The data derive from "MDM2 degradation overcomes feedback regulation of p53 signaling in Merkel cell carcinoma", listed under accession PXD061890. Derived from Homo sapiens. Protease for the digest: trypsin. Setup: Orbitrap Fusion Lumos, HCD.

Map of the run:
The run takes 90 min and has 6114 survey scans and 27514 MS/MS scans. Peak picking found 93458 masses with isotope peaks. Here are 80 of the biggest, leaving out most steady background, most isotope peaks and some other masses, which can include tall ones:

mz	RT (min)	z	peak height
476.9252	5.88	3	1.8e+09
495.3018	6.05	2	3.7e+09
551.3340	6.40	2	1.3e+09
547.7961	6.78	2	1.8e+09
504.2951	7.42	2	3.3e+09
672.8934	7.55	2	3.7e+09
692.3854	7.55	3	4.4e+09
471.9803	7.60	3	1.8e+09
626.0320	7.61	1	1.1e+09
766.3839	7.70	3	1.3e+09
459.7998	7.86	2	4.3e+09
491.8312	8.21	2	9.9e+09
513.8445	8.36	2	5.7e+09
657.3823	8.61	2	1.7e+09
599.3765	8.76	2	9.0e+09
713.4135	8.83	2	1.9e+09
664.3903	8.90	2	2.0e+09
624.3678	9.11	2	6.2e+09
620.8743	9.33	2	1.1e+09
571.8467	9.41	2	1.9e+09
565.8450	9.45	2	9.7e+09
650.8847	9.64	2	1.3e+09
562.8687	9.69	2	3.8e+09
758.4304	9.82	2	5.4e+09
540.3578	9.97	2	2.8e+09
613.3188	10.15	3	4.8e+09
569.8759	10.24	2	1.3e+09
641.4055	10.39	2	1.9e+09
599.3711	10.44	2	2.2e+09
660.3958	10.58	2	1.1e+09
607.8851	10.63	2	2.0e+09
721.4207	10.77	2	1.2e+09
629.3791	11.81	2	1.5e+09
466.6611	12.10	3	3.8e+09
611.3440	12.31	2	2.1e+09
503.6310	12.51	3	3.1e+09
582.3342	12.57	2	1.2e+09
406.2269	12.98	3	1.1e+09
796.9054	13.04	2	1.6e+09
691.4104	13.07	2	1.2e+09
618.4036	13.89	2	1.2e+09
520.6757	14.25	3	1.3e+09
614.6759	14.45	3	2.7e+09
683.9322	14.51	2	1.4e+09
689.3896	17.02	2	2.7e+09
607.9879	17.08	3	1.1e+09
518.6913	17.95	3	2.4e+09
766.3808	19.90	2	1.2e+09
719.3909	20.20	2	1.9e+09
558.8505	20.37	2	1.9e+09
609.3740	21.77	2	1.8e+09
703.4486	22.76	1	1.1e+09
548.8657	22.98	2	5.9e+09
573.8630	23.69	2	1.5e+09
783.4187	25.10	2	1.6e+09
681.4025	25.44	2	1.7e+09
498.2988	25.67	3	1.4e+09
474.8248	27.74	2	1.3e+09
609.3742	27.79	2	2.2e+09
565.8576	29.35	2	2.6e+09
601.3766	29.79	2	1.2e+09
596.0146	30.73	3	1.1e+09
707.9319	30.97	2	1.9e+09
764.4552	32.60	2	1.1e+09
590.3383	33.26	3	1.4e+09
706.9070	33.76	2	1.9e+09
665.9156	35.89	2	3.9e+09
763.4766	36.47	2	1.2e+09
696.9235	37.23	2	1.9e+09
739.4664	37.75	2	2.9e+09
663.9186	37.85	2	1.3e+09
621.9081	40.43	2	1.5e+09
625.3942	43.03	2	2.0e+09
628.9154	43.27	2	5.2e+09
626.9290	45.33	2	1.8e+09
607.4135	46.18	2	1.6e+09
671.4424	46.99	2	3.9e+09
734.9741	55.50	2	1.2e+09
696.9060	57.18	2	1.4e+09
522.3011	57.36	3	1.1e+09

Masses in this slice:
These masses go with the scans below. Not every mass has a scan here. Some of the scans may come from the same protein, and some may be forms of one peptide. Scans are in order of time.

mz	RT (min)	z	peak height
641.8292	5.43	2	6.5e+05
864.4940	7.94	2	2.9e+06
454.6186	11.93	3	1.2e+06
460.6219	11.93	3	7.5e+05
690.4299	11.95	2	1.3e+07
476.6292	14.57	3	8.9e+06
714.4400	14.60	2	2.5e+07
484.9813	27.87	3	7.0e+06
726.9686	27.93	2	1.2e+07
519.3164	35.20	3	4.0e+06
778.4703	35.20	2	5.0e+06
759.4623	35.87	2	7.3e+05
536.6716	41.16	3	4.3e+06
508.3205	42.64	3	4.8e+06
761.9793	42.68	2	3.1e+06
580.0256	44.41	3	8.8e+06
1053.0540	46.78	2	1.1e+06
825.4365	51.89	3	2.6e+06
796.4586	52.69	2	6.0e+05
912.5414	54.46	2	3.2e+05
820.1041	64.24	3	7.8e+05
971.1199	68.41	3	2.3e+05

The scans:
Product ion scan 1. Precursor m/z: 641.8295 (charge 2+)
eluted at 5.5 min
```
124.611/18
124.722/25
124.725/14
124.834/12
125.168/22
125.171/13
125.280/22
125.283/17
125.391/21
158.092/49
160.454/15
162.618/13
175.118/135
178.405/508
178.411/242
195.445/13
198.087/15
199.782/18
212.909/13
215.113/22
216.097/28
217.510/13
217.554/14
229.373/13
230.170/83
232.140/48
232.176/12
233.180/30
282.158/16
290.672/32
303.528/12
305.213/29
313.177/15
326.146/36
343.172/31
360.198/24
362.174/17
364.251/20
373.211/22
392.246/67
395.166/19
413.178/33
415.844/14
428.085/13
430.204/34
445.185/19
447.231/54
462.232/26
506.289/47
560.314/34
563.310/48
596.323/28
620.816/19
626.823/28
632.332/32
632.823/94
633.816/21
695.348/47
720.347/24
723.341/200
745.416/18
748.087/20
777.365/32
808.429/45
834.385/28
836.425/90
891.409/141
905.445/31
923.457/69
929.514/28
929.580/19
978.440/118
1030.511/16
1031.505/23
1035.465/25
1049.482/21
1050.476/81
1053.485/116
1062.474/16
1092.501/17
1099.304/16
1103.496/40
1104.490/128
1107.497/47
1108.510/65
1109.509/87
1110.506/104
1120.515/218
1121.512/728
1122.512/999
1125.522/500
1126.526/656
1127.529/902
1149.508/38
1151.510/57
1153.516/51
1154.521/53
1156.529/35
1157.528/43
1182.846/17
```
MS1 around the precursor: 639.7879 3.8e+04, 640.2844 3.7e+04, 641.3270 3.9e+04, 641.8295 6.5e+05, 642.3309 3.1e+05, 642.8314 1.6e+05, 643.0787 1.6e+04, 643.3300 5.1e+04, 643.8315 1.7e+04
Labelled peaks: none
Best candidate: no confident match

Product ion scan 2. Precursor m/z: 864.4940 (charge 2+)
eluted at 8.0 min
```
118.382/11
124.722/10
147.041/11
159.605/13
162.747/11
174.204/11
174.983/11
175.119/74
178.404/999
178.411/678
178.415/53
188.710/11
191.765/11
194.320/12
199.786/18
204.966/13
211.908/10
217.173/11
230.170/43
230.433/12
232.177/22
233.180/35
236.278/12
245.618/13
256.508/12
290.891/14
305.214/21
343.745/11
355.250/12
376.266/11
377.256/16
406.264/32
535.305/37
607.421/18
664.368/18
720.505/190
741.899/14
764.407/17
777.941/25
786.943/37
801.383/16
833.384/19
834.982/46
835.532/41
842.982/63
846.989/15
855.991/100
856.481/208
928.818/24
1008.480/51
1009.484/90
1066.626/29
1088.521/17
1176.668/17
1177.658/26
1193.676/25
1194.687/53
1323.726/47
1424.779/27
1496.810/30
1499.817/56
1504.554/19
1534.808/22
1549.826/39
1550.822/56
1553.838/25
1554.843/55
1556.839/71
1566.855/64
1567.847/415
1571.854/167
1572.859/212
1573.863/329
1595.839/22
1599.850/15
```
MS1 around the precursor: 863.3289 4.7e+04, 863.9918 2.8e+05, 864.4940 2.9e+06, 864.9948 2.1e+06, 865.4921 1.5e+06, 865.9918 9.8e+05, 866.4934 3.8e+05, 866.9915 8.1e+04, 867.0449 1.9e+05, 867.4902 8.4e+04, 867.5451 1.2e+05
Labelled peaks:
m/z 175.119: y1 +R
m/z 607.421: y2 +K[+304.2071]
m/z 720.505: y3 +L
m/z 835.532: y4 +D
m/z 1193.676: y7 +QTE
m/z 406.264: b1 +[+304.2071]-T
m/z 535.305: b2 +E
m/z 764.407: b4 +QT
m/z 1008.480: b6 +ED
m/z 305.214: intact tag
Best candidate: [+304.2071]-TEQTEDLK[+304.2071]R
ID confidence: very likely, 90%
Close rivals: none

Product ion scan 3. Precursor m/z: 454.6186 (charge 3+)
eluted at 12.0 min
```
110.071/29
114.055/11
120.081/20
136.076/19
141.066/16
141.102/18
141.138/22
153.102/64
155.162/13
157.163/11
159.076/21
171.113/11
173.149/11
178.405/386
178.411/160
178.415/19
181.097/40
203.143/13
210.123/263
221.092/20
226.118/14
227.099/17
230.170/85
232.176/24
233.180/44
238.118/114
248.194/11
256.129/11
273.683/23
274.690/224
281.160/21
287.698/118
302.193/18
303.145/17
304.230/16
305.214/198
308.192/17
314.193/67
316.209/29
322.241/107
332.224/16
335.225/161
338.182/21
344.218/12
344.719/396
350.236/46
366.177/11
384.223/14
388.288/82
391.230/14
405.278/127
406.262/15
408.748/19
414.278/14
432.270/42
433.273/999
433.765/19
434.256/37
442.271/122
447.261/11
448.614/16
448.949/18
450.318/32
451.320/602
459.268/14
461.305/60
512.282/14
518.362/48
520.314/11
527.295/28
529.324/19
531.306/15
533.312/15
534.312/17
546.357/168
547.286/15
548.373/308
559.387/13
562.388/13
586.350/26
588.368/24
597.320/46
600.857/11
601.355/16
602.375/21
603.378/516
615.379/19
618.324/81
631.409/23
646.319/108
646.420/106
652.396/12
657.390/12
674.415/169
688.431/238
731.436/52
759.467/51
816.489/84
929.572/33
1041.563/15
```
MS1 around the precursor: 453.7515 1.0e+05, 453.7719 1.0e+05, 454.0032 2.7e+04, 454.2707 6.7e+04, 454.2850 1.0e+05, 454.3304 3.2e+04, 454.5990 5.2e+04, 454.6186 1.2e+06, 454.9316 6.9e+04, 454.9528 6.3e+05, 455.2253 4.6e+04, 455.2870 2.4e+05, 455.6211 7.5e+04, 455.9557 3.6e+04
Labelled peaks:
m/z 451.320: y1 +K[+304.2071]
m/z 548.373: y2 +P
m/z 274.690: y2++
m/z 631.409: y3 +T[-18.0106]
m/z 316.209: y3++
m/z 688.431: y4 +G
m/z 344.719: y4++
m/z 759.467: y5 +A
m/z 816.489: y6 +G
m/z 408.748: y6++
m/z 929.572: y7 +L
m/z 433.273: b1 +[+304.2071]-Q
m/z 546.357: b2 +L
m/z 603.378: b3 +G
m/z 674.415: b4 +A
m/z 731.436: b5 +G
m/z 586.350: b3-NH3
m/z 657.390: b4-NH3
m/z 405.278: a1
m/z 518.362: a2
m/z 646.420: a4
m/z 448.614: precursor-H2O+++
m/z 141.066: int(GT[-18.0106])
m/z 153.102: int(T[-18.0106]P-CO)
m/z 171.113: int(LG)
m/z 181.097: int(T[-18.0106]P)
m/z 238.118: int(GT[-18.0106]P)
m/z 305.214: intact tag
m/z 448.949: precursor-H2O+++ 13C
Best candidate: [+304.2071]-QLGAGT[-18.0106]PK[+304.2071]
ID confidence: very likely, 90%
Close rivals: none

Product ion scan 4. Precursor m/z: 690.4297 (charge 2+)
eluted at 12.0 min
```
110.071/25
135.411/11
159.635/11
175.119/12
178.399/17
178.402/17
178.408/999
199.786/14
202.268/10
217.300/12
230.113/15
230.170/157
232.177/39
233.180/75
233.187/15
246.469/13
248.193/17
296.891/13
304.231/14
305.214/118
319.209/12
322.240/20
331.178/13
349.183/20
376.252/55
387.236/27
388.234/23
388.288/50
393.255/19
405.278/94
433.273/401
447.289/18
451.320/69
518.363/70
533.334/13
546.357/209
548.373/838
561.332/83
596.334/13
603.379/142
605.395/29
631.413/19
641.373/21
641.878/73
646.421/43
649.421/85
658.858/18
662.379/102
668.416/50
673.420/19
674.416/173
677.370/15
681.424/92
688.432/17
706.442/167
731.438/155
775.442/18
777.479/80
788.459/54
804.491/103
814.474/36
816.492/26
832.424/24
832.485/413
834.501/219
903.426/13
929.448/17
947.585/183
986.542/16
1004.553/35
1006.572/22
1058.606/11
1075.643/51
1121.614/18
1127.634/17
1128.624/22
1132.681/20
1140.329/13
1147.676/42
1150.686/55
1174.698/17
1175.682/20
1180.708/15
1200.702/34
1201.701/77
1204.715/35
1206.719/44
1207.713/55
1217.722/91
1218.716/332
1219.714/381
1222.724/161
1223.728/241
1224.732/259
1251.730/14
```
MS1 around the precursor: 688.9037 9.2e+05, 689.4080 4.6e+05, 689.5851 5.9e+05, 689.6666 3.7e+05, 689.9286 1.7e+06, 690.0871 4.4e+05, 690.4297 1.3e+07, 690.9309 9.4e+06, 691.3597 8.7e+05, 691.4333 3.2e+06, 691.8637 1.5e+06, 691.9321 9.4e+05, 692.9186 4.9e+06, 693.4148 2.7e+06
Compared with scan 3, this peptide measures about 18.01 Da heavier. Shared peaks include that scan's b1, b2, b3, b4, b5, y1 and y2. Shifted by that mass: that scan's y3 to 649.421, y4 to 706.442, y5 to 777.479, y6 to 834.501, y7 to 947.585.
Labelled peaks:
m/z 451.320: y1 +K[+304.2071]
m/z 548.373: y2 +P
m/z 649.421: y3 +T
m/z 706.442: y4 +G
m/z 777.479: y5 +A
m/z 834.501: y6 +G
m/z 947.585: y7 +L
m/z 433.273: b1 +[+304.2071]-Q
m/z 546.357: b2 +L
m/z 603.379: b3 +G
m/z 674.416: b4 +A
m/z 731.438: b5 +G
m/z 832.485: b6 +T
m/z 631.413: y3-H2O
m/z 688.432: y4-H2O
m/z 816.492: y6-H2O
m/z 814.474: b6-H2O
m/z 405.278: a1
m/z 518.363: a2
m/z 646.421: a4
m/z 804.491: a6
m/z 681.424: precursor-H2O++
m/z 230.113: int(AGT)
m/z 305.214: intact tag
Best candidate: [+304.2071]-QLGAGTPK[+304.2071]
ID confidence: near certain, 99%
Close rivals: none

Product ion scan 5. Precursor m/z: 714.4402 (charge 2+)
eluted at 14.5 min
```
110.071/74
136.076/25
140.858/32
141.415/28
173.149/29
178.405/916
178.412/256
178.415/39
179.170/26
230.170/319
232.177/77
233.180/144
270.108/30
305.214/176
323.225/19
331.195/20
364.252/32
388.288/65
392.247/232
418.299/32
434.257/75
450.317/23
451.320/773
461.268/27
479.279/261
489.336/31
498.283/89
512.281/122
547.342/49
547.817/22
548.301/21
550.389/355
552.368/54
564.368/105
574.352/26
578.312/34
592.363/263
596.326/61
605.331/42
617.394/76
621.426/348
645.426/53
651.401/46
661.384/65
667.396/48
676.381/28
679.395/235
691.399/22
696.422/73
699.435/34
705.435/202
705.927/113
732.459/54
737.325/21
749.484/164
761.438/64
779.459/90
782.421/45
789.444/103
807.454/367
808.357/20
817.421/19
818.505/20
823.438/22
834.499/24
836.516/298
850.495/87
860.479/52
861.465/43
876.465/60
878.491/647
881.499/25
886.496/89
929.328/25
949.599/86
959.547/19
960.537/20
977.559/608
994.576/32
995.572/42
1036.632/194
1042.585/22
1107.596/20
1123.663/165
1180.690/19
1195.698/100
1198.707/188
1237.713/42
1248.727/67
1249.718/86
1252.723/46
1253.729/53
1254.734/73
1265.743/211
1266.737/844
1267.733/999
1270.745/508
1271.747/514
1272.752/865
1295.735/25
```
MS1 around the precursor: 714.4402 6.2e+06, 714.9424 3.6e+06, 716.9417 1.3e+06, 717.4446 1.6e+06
Labelled peaks:
m/z 451.320: y1 +K[+304.2071]
m/z 550.389: y2 +V
m/z 621.426: y3 +A
m/z 749.484: y4 +Q
m/z 836.516: y5 +S
m/z 949.599: y6 +L
m/z 1036.632: y7 +S
m/z 392.247: b1 +[+304.2071]-S
m/z 479.279: b2 +S
m/z 592.363: b3 +L
m/z 679.395: b4 +S
m/z 807.454: b5 +Q
m/z 878.491: b6 +A
m/z 977.559: b7 +V
m/z 732.459: y4-NH3
m/z 818.505: y5-H2O
m/z 461.268: b2-H2O
m/z 574.352: b3-H2O
m/z 661.384: b4-H2O
m/z 789.444: b5-H2O
m/z 860.479: b6-H2O
m/z 861.465: b6-NH3
m/z 959.547: b7-H2O
m/z 960.537: b7-NH3
m/z 364.252: a1
m/z 564.368: a3
m/z 651.401: a4
m/z 779.459: a5
m/z 850.495: a6
m/z 705.435: precursor-H2O++
m/z 705.927: precursor-NH3++
m/z 305.214: intact tag
Best candidate: [+304.2071]-SSLSQAVK[+304.2071]
ID confidence: near certain, 99%
Close rivals: none

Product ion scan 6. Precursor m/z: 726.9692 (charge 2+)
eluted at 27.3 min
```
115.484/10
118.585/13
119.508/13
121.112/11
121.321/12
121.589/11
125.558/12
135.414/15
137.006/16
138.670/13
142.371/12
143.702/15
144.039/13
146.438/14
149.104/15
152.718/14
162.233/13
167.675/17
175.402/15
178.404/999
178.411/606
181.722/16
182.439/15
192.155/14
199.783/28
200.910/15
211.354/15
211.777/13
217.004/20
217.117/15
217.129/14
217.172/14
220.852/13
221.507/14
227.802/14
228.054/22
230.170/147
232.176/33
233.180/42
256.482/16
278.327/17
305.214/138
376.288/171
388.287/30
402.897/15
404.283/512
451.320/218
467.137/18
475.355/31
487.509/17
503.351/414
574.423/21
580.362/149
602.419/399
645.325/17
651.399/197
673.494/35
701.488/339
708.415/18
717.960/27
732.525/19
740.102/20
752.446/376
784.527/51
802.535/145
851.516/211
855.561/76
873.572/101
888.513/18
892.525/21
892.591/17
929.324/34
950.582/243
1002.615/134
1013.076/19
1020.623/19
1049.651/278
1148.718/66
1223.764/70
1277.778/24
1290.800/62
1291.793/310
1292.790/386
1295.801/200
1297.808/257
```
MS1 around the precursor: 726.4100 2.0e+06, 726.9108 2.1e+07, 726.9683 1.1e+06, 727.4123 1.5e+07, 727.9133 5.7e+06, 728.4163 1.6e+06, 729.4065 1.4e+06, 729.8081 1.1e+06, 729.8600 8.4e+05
Labelled peaks:
m/z 451.320: y1 +K[+304.2071]
m/z 580.362: y2 +E
m/z 651.399: y3 +A
m/z 752.446: y4 +T
m/z 851.516: y5 +V
m/z 950.582: y6 +V
m/z 1049.651: y7 +V
m/z 404.283: b1 +[+304.2071]-V
m/z 503.351: b2 +V
m/z 602.419: b3 +V
m/z 701.488: b4 +V
m/z 802.535: b5 +T
m/z 873.572: b6 +A
m/z 1002.615: b7 +E
m/z 784.527: b5-H2O
m/z 855.561: b6-H2O
m/z 376.288: a1
m/z 475.355: a2
m/z 574.423: a3
m/z 673.494: a4
m/z 717.960: precursor-H2O++
m/z 305.214: intact tag
Best candidate: [+304.2071]-VVVVTAEK[+304.2071]
ID confidence: near certain, 99%
Close rivals: none

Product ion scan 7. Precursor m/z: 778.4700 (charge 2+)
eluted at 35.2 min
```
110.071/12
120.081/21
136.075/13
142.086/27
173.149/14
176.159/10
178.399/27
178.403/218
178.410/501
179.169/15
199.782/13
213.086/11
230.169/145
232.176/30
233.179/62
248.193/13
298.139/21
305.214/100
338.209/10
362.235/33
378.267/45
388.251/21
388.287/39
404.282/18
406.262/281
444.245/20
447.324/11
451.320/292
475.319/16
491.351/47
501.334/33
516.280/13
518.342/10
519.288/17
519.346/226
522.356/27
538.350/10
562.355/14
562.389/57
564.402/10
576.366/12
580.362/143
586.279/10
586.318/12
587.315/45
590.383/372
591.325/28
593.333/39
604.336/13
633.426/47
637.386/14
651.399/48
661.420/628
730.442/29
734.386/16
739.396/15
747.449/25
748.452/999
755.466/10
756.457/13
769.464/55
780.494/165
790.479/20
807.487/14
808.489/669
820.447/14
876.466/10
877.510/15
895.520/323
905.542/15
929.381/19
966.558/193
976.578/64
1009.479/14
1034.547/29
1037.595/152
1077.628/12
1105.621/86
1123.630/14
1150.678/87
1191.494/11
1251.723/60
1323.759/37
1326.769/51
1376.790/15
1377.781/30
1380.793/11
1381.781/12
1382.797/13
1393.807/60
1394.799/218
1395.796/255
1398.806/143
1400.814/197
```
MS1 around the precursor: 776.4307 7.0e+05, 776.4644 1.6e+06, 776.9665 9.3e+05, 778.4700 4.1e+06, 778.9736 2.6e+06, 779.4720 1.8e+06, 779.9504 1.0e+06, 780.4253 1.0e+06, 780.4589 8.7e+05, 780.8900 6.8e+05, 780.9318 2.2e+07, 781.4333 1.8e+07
Labelled peaks:
m/z 451.320: y1 +K[+304.2071]
m/z 580.362: y2 +E
m/z 651.399: y3 +A
m/z 748.452: y4 +P
m/z 895.520: y5 +F
m/z 966.558: y6 +A
m/z 1037.595: y7 +A
m/z 1150.678: y8 +L
m/z 406.262: b1 +[+304.2071]-T
m/z 519.346: b2 +L
m/z 590.383: b3 +A
m/z 661.420: b4 +A
m/z 808.489: b5 +F
m/z 905.542: b6 +P
m/z 976.578: b7 +A
m/z 1105.621: b8 +E
m/z 562.355: y2-H2O
m/z 730.442: y4-H2O
m/z 877.510: y5-H2O
m/z 501.334: b2-H2O
m/z 790.479: b5-H2O
m/z 378.267: a1
m/z 491.351: a2
m/z 562.389: a3
m/z 633.426: a4
m/z 780.494: a5
m/z 1077.628: a8
m/z 769.464: precursor-H2O++
m/z 298.139: int(PAE)
m/z 120.081: imm. F
m/z 305.214: intact tag
Best candidate: [+304.2071]-TLAAFPAEK[+304.2071]
ID confidence: near certain, 99%
Close rivals: none

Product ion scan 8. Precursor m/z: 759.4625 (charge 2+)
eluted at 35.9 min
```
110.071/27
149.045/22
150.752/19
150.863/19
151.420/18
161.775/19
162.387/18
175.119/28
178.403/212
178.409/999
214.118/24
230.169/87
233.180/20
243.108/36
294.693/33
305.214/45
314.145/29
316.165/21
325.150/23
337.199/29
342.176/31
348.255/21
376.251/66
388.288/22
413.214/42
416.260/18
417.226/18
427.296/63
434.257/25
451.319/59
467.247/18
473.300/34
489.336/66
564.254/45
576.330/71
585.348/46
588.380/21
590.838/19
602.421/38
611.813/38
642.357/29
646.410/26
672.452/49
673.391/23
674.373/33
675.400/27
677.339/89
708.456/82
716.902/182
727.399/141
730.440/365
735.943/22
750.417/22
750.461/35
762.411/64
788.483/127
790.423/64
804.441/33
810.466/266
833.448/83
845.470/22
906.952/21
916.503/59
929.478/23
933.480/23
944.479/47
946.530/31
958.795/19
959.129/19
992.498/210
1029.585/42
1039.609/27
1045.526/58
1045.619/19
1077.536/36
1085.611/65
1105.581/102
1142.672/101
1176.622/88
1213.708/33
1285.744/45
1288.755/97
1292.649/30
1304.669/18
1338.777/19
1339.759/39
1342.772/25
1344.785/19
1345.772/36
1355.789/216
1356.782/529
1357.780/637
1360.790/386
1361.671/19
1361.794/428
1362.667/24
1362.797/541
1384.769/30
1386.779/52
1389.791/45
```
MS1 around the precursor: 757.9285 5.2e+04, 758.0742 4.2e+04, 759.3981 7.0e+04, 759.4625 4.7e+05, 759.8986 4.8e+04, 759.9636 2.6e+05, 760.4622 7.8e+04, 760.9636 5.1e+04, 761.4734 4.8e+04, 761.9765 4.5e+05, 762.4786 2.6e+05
Labelled peaks:
m/z 451.319: y1 +K[+304.2071]
m/z 708.456: y4 +SGL
m/z 845.470: y5 +D[+21.9819]
m/z 916.503: y6 +A
m/z 1029.585: y7 +I
m/z 1142.672: y8 +L
m/z 376.251: b1 +[+304.2071]-A
m/z 489.336: b2 +L
m/z 602.421: b3 +I
m/z 810.466: b5 +AD[+21.9819]
m/z 348.255: a1
m/z 750.461: precursor-H2O++
m/z 305.214: intact tag
Best candidate: [+304.2071]-ALIADSGLK[+304.2071] plus a sodium ion in place of a proton (+21.982 Da), site not determined
ID confidence: toss-up, 40%
Close rivals: none

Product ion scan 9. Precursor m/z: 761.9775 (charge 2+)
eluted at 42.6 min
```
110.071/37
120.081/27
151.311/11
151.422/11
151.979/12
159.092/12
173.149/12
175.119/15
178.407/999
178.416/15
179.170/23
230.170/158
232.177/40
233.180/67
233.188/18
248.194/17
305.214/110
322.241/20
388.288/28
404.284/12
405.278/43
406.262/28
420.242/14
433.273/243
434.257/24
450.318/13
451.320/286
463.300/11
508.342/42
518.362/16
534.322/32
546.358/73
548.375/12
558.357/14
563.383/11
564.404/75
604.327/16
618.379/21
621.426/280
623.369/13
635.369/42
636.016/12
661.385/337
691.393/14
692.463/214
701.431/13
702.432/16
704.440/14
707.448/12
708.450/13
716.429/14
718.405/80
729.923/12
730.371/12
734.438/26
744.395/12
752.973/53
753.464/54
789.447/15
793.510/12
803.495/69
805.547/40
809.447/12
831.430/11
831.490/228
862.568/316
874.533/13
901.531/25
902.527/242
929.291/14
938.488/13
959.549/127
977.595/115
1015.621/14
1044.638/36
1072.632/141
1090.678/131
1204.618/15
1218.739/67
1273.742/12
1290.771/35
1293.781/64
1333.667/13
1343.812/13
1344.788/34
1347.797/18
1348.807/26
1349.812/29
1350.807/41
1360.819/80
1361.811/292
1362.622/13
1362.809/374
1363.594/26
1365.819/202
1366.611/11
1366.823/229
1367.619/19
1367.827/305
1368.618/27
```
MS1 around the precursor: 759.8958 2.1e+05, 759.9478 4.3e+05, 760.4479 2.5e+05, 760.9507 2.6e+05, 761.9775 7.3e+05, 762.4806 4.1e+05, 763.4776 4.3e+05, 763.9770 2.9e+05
Labelled peaks:
m/z 451.320: y1 +K[+304.2071]
m/z 564.404: y2 +L
m/z 621.426: y3 +G
m/z 692.463: y4 +A
m/z 805.547: y5 +L
m/z 862.568: y6 +G
m/z 977.595: y7 +D
m/z 1090.678: y8 +L
m/z 433.273: b1 +[+304.2071]-Q
m/z 546.358: b2 +L
m/z 661.385: b3 +D
m/z 718.405: b4 +G
m/z 831.490: b5 +L
m/z 902.527: b6 +A
m/z 959.549: b7 +G
m/z 1072.632: b8 +L
m/z 405.278: a1
m/z 518.362: a2
m/z 803.495: a5
m/z 874.533: a6
m/z 1044.638: a8
m/z 752.973: precursor-H2O++
m/z 753.464: precursor-NH3++
m/z 305.214: intact tag
Best candidate: [+304.2071]-QLDGLAGLK[+304.2071]
ID confidence: near certain, 99%
Close rivals: none

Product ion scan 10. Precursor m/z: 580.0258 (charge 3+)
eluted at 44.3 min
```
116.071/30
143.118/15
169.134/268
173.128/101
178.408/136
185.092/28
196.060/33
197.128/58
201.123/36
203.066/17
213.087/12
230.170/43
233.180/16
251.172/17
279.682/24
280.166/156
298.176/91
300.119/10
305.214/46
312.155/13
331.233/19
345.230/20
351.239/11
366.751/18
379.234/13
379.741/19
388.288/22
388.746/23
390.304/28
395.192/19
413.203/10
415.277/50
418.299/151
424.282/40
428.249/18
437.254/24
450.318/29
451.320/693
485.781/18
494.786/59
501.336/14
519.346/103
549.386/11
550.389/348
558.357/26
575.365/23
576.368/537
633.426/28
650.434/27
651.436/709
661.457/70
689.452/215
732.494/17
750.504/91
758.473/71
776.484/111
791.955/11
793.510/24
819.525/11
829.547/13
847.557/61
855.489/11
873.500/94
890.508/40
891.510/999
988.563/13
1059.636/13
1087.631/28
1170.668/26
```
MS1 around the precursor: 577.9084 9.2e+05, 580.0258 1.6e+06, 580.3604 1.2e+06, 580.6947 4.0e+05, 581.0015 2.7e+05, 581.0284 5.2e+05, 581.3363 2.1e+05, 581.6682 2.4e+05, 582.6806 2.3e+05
Labelled peaks:
m/z 451.320: y1 +K[+304.2071]
m/z 550.389: y2 +V
m/z 651.436: y3 +T
m/z 750.504: y4 +V
m/z 847.557: y5 +P
m/z 424.282: y5++
m/z 418.299: b1 +[+304.2071]-L
m/z 519.346: b2 +T
m/z 576.368: b3 +G
m/z 689.452: b4 +I
m/z 776.484: b5 +S
m/z 891.510: b6 +D
m/z 988.563: b7 +P
m/z 1087.631: b8 +V
m/z 633.426: y3-H2O
m/z 732.494: y4-H2O
m/z 366.751: y4-H2O++
m/z 829.547: y5-H2O
m/z 415.277: y5-H2O++
m/z 501.336: b2-H2O
m/z 558.357: b3-H2O
m/z 758.473: b5-H2O
m/z 873.500: b6-H2O
m/z 1170.668: b9-H2O
m/z 390.304: a1
m/z 661.457: a4
m/z 1059.636: a8
m/z 169.134: int(PV-CO)
m/z 173.128: int(IS-CO)
m/z 185.092: int(DP-CO)
m/z 197.128: int(PV)
m/z 201.123: int(IS)
m/z 203.066: int(SD)
m/z 213.087: int(DP)
m/z 280.166: int(PVT-H2O)
m/z 298.176: int(PVT)
m/z 300.119: int(SDP)
m/z 312.155: int(DPV)
m/z 413.203: int(ISDP)
m/z 305.214: intact tag
Best candidate: [+304.2071]-LTGISDPVTVK[+304.2071]
ID confidence: near certain, 99%
Close rivals: none

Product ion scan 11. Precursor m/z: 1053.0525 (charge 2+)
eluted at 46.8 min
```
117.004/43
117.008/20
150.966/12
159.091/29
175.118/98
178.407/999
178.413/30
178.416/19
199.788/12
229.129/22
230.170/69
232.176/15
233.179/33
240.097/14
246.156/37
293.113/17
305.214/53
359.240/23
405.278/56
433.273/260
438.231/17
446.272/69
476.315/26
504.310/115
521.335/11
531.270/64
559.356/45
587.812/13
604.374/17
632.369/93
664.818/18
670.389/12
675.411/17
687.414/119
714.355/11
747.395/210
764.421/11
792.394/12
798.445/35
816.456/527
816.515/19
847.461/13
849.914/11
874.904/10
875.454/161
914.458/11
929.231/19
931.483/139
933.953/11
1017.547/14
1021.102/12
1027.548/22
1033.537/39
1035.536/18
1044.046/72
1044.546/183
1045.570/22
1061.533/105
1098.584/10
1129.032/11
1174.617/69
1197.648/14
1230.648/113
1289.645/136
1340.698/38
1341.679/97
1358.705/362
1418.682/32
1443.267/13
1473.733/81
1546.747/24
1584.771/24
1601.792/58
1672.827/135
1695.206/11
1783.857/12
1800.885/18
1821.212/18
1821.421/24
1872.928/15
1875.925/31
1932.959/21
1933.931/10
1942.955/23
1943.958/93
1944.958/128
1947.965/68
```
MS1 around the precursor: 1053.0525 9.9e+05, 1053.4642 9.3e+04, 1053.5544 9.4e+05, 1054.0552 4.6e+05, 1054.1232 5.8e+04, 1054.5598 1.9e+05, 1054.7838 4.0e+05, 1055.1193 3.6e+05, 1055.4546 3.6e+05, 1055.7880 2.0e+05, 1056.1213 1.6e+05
Labelled peaks:
m/z 175.118: y1 +R
m/z 246.156: y2 +A
m/z 359.240: y3 +I
m/z 446.272: y4 +S
m/z 559.356: y5 +L
m/z 687.414: y6 +Q
m/z 816.456: y7 +E
m/z 931.483: y8 +D
m/z 1230.648: y10 +WL
m/z 1358.705: y11 +Q
m/z 1473.733: y12 +D
m/z 1601.792: y13 +Q
m/z 1672.827: y14 +A
m/z 433.273: b1 +[+304.2071]-Q
m/z 504.310: b2 +A
m/z 632.369: b3 +Q
m/z 747.395: b4 +D
m/z 875.454: b5 +Q
m/z 1061.533: b6 +W
m/z 1174.617: b7 +L
m/z 1289.645: b8 +D
m/z 1418.682: b9 +E
m/z 1546.747: b10 +Q
m/z 229.129: y2-NH3
m/z 670.389: y6-NH3
m/z 798.445: y7-H2O
m/z 914.458: y8-NH3
m/z 1027.548: y9-NH3
m/z 1340.698: y11-H2O
m/z 1341.679: y11-NH3
m/z 1584.771: y13-NH3
m/z 792.394: y13-H2O++
m/z 405.278: a1
m/z 476.315: a2
m/z 604.374: a3
m/z 847.461: a5
m/z 1033.537: a6
m/z 1044.046: precursor-H2O++
m/z 1044.546: precursor-NH3++
m/z 159.091: imm. W
m/z 305.214: intact tag
Best candidate: [+304.2071]-QAQDQWLDEQLSIAR
ID confidence: near certain, 99%
Close rivals: none

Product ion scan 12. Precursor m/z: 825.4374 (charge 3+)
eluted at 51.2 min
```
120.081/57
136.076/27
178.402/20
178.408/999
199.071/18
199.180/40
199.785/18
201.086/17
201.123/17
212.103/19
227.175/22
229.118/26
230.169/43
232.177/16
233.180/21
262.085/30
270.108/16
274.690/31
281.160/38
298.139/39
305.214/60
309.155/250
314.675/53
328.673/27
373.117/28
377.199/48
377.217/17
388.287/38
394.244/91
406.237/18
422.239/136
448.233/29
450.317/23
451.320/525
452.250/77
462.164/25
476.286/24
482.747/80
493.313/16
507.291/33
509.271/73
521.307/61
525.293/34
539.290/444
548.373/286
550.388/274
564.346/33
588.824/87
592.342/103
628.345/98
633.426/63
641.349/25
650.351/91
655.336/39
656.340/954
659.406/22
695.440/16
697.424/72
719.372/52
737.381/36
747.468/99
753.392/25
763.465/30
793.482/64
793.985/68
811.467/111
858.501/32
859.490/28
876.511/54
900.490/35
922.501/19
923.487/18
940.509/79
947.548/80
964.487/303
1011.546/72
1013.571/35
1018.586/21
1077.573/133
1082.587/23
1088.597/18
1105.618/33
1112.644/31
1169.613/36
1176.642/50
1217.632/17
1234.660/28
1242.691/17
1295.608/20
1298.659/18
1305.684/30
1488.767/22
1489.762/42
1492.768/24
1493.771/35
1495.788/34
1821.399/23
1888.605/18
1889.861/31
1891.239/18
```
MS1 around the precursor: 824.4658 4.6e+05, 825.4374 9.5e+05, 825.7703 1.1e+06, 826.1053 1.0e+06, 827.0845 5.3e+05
Labelled peaks:
m/z 451.320: y1 +K[+304.2071]
m/z 550.388: y2 +V
m/z 697.424: y3 +M[+15.9949]
m/z 811.467: y4 +N
m/z 406.237: y4++
m/z 940.509: y5 +E
m/z 1011.546: y6 +A
m/z 1082.587: y7 +A
m/z 1169.613: y8 +S
m/z 1298.659: y9 +E
m/z 452.250: b1 +[+304.2071]-M[+15.9949]
m/z 509.271: b2 +G
m/z 656.340: b3 +F
m/z 753.392: b4 +P
m/z 964.487: b6 +PN
m/z 1077.573: b7 +I
m/z 1176.642: b8 +V
m/z 1305.684: b9 +E
m/z 633.426: y3-CH4SO
m/z 747.468: y4-CH4SO
m/z 876.511: y5-CH4SO
m/z 922.501: y5-H2O
m/z 923.487: y5-NH3
m/z 947.548: y6-CH4SO
m/z 1018.586: y7-CH4SO
m/z 1105.618: y8-CH4SO
m/z 1234.660: y9-CH4SO
m/z 1493.771: y11-NH3
m/z 592.342: b3-CH4SO
m/z 900.490: b6-CH4SO
m/z 1013.571: b7-CH4SO
m/z 1112.644: b8-CH4SO
m/z 628.345: a3
m/z 309.155: int(PPN)
m/z 422.239: int(PPNI)
m/z 462.164: int(AENM[+15.9949])
m/z 521.307: int(PPNIV)
m/z 650.351: int(PPNIVE)
m/z 120.081: imm. F
m/z 305.214: intact tag
Best candidate: [+304.2071]-M[+15.9949]GFPPNIVESAAENM[+15.9949]VK[+304.2071]
ID confidence: near certain, 99%
Close rivals: none

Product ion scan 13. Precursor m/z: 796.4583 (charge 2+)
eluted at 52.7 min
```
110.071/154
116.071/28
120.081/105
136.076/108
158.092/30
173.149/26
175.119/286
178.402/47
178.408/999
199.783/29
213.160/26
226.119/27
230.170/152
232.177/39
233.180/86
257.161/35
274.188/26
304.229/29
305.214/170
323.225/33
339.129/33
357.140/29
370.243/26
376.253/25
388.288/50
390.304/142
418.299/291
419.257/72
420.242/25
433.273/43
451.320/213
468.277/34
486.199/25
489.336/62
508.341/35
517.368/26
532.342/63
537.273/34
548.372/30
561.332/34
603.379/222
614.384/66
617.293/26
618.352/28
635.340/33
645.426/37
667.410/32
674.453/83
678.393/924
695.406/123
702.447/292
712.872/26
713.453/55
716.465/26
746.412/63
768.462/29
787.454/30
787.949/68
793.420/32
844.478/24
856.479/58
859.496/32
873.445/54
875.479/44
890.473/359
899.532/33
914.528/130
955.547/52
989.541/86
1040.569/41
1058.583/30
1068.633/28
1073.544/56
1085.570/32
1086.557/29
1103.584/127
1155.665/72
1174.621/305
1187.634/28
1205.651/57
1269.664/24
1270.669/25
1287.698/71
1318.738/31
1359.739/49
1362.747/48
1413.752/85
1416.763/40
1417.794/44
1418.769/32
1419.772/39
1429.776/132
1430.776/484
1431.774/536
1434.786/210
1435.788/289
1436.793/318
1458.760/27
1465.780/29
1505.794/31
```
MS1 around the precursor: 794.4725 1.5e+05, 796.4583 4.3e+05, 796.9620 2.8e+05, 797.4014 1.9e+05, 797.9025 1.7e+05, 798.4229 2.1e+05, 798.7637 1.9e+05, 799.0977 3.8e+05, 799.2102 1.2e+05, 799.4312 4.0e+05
Labelled peaks:
m/z 175.119: y1 +R
m/z 274.188: y2 +V
m/z 678.393: y6
m/z 793.420: y7 +D
m/z 890.473: y8 +P
m/z 989.541: y9 +V
m/z 1103.584: y10 +N
m/z 1174.621: y11 +A
m/z 418.299: b1 +[+304.2071]-L
m/z 489.336: b2 +A
m/z 603.379: b3 +N
m/z 702.447: b4 +V
m/z 914.528: b6 +PD
m/z 1058.583: b8 +GS
m/z 1205.651: b9 +F
m/z 1318.738: b10 +L
m/z 1417.794: b11 +V
m/z 158.092: y1-NH3
m/z 257.161: y2-NH3
m/z 370.243: y3-NH3
m/z 873.445: y8-NH3
m/z 1085.570: y10-H2O
m/z 1086.557: y10-NH3
m/z 1040.569: b8-H2O
m/z 1187.634: b9-H2O
m/z 390.304: a1
m/z 674.453: a4
m/z 787.454: precursor-H2O++
m/z 787.949: precursor-NH3++
m/z 357.140: int(PDGS)
m/z 617.293: int(PDGSFL)
m/z 120.081: imm. F
m/z 305.214: intact tag
Best candidate: [+304.2071]-LANVPDGSFLVR
ID confidence: near certain, 99%
Close rivals: none

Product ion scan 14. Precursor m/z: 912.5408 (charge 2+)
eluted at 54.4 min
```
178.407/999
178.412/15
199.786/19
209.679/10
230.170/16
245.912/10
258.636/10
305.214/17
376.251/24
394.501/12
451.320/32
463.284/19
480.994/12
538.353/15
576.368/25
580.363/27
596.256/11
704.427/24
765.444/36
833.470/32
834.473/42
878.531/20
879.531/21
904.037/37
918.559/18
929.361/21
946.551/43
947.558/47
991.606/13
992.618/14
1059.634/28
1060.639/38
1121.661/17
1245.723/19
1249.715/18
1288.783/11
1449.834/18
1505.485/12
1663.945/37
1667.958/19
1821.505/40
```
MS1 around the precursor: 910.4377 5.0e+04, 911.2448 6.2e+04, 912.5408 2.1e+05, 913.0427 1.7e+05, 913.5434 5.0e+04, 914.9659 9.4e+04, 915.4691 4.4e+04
Labelled peaks:
m/z 451.320: y1 +K[+304.2071]
m/z 580.363: y2 +E
m/z 765.444: y4 +GQ
m/z 878.531: y5 +L
m/z 991.606: y6 +L
m/z 376.251: b1 +[+304.2071]-A
m/z 463.284: b2 +S
m/z 576.368: b3 +L
m/z 704.427: b4 +Q
m/z 833.470: b5 +E
m/z 946.551: b6 +L
m/z 1059.634: b7 +L
m/z 918.559: a6
m/z 305.214: intact tag
m/z 879.531: y5 13C
m/z 947.558: b6 13C
m/z 992.618: y6 13C
Best candidate: [+304.2071]-ASLQELLGQEK[+304.2071]
ID confidence: near certain, 99%
Close rivals: none

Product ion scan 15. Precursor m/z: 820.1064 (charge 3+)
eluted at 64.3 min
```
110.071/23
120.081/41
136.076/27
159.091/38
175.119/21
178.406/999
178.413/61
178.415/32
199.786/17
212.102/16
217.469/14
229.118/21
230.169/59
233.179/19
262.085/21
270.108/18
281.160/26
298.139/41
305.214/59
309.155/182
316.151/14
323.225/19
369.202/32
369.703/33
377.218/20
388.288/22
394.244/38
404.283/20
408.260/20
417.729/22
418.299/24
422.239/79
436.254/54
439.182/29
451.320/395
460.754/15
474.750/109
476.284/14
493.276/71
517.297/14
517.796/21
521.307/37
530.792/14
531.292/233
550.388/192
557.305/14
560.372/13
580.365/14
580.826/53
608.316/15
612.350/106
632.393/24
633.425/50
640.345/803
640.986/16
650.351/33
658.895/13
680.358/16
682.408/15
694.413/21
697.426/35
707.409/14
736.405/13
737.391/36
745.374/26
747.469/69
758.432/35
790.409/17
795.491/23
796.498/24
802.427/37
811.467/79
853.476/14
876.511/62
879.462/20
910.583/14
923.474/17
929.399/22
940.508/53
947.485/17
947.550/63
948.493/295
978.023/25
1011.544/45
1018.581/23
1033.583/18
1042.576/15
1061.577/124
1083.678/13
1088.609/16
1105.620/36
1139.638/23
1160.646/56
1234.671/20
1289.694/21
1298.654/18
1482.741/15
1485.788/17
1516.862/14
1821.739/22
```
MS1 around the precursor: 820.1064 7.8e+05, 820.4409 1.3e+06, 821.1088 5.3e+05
Against scan 12, the neutral mass is about 15.99 Da lighter. Recurring here: scan 12's y1, y2, y3, y4, y5, y6 and y9. Shifted by that mass: that scan's b1 to 436.254, b2 to 493.276, b3 to 640.345, b4 to 737.391, b6 to 948.493.
Labelled peaks:
m/z 451.320: y1 +K[+304.2071]
m/z 550.388: y2 +V
m/z 697.426: y3 +M[+15.9949]
m/z 811.467: y4 +N
m/z 940.508: y5 +E
m/z 1011.544: y6 +A
m/z 1298.654: y9 +ESA
m/z 436.254: b1 +[+304.2071]-M
m/z 493.276: b2 +G
m/z 640.345: b3 +F
m/z 737.391: b4 +P
m/z 948.493: b6 +PN
m/z 1061.577: b7 +I
m/z 1160.646: b8 +V
m/z 1289.694: b9 +E
m/z 633.425: y3-CH4SO
m/z 747.469: y4-CH4SO
m/z 876.511: y5-CH4SO
m/z 947.550: y6-CH4SO
m/z 1018.581: y7-CH4SO
m/z 1105.620: y8-CH4SO
m/z 408.260: a1
m/z 612.350: a3
m/z 1033.583: a7
m/z 212.102: int(PN)
m/z 229.118: int(VE)
m/z 262.085: int(NM[+15.9949])
m/z 298.139: int(VES-H2O)
m/z 309.155: int(PPN)
m/z 316.151: int(VES)
m/z 422.239: int(PPNI)
m/z 521.307: int(PPNIV)
m/z 650.351: int(PPNIVE)
m/z 120.081: imm. F
m/z 305.214: intact tag
Best candidate: [+304.2071]-MGFPPNIVESAAENM[+15.9949]VK[+304.2071]
ID confidence: near certain, 99%
Close rivals: none

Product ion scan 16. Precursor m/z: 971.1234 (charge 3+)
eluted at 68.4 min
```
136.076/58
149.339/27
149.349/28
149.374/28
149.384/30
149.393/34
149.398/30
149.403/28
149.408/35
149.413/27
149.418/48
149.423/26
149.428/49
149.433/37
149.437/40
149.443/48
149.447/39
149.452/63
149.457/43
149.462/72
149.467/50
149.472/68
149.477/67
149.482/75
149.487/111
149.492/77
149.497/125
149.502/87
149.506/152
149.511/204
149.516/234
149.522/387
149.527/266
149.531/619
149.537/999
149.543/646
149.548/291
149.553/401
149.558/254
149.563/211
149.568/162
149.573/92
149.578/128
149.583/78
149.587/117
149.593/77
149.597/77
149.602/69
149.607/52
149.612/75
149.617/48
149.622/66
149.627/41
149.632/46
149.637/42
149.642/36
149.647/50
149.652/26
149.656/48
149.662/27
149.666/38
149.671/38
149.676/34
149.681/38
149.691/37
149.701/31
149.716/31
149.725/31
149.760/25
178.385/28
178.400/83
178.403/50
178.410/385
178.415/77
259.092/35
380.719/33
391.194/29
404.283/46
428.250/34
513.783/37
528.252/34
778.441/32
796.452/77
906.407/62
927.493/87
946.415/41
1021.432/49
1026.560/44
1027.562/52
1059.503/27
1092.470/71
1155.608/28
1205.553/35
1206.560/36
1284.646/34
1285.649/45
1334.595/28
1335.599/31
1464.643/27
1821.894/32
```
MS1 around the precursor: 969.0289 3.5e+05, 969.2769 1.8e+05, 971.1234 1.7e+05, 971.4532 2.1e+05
Labelled peaks:
m/z 391.194: y3 +SER
m/z 528.252: y4 +H
m/z 906.407: y7 +SQY
m/z 1021.432: y8 +D
m/z 1092.470: y9 +A
m/z 1205.553: y10 +I
m/z 1334.595: y11 +E
m/z 404.283: b1 +[+304.2071]-V
m/z 796.452: b5
m/z 927.493: b6 +M
m/z 1026.560: b7 +V
m/z 1155.608: b8 +E
m/z 1284.646: b9 +E
m/z 778.441: b5-H2O
m/z 136.076: imm. Y
m/z 1027.562: b7 13C
m/z 1206.560: y10 13C
m/z 1285.649: b9 13C
m/z 1335.599: y11 13C
Best candidate: [+304.2071]-VFGTSMVEEYEEIADSQYHSER via the M+1 peak
ID confidence: very likely, 90%
Close rivals: none

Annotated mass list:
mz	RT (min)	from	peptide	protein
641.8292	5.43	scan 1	no label	-
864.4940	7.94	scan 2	[+304.2071]-TEQTEDLK[+304.2071]R	CPPED1
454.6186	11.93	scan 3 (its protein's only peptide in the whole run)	[+304.2071]-QLGAGT[-18.0106]PK[+304.2071]	SEC14L2 (rests on one peptide)
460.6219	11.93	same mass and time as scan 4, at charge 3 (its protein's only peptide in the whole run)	[+304.2071]-QLGAGTPK[+304.2071]	SEC14L2 (rests on one peptide)
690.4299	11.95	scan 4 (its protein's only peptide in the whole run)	[+304.2071]-QLGAGTPK[+304.2071]	SEC14L2 (rests on one peptide)
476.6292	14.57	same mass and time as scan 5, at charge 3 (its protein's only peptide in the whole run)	[+304.2071]-SSLSQAVK[+304.2071]	SYN2 (rests on one peptide)
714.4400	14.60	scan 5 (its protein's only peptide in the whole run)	[+304.2071]-SSLSQAVK[+304.2071]	SYN2 (rests on one peptide)
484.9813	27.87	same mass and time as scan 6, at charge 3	[+304.2071]-VVVVTAEK[+304.2071]	CPPED1
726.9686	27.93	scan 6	[+304.2071]-VVVVTAEK[+304.2071]	CPPED1
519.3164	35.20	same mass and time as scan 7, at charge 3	[+304.2071]-TLAAFPAEK[+304.2071]	CPPED1
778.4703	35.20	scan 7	[+304.2071]-TLAAFPAEK[+304.2071]	CPPED1
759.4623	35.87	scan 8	[+304.2071]-ALIADSGLK[+304.2071] plus a sodium ion in place of a proton (+21.982 Da), site not determined (only a guess)	SUCLA2, if the peptide is right
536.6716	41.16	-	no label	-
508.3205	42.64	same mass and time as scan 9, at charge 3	[+304.2071]-QLDGLAGLK[+304.2071]	DOT1L
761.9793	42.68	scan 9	[+304.2071]-QLDGLAGLK[+304.2071]	DOT1L
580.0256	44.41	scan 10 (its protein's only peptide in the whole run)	[+304.2071]-LTGISDPVTVK[+304.2071]	OLFM1 (rests on one peptide)
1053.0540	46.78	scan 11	[+304.2071]-QAQDQWLDEQLSIAR	CPPED1
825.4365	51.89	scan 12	[+304.2071]-M[+15.9949]GFPPNIVESAAENM[+15.9949]VK[+304.2071]	SUCLA2
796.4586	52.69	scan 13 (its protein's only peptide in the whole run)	[+304.2071]-LANVPDGSFLVR	SOCS6 (rests on one peptide)
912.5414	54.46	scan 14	[+304.2071]-ASLQELLGQEK[+304.2071]	DOT1L
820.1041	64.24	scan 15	[+304.2071]-MGFPPNIVESAAENM[+15.9949]VK[+304.2071]	SUCLA2
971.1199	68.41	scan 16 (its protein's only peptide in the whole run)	[+304.2071]-VFGTSMVEEYEEIADSQYHSER via the M+1 peak	SUCO (rests on one peptide)

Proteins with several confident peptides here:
- Scans 2, 6, 7 and 11: 4 peptides of Serine/threonine-protein phosphatase CPPED1 (CPPED1, Q9BRF8). These scans cover residues 17-25, 102-110, 179-193 and 280-287 of its 314 residues.
- Scans 9 and 14: 2 peptides of Histone-lysine N-methyltransferase, H3 lysine-79 specific (DOT1L, Q8TEK3). These scans cover residues 509-519 and 1372-1380 of its 1537 residues.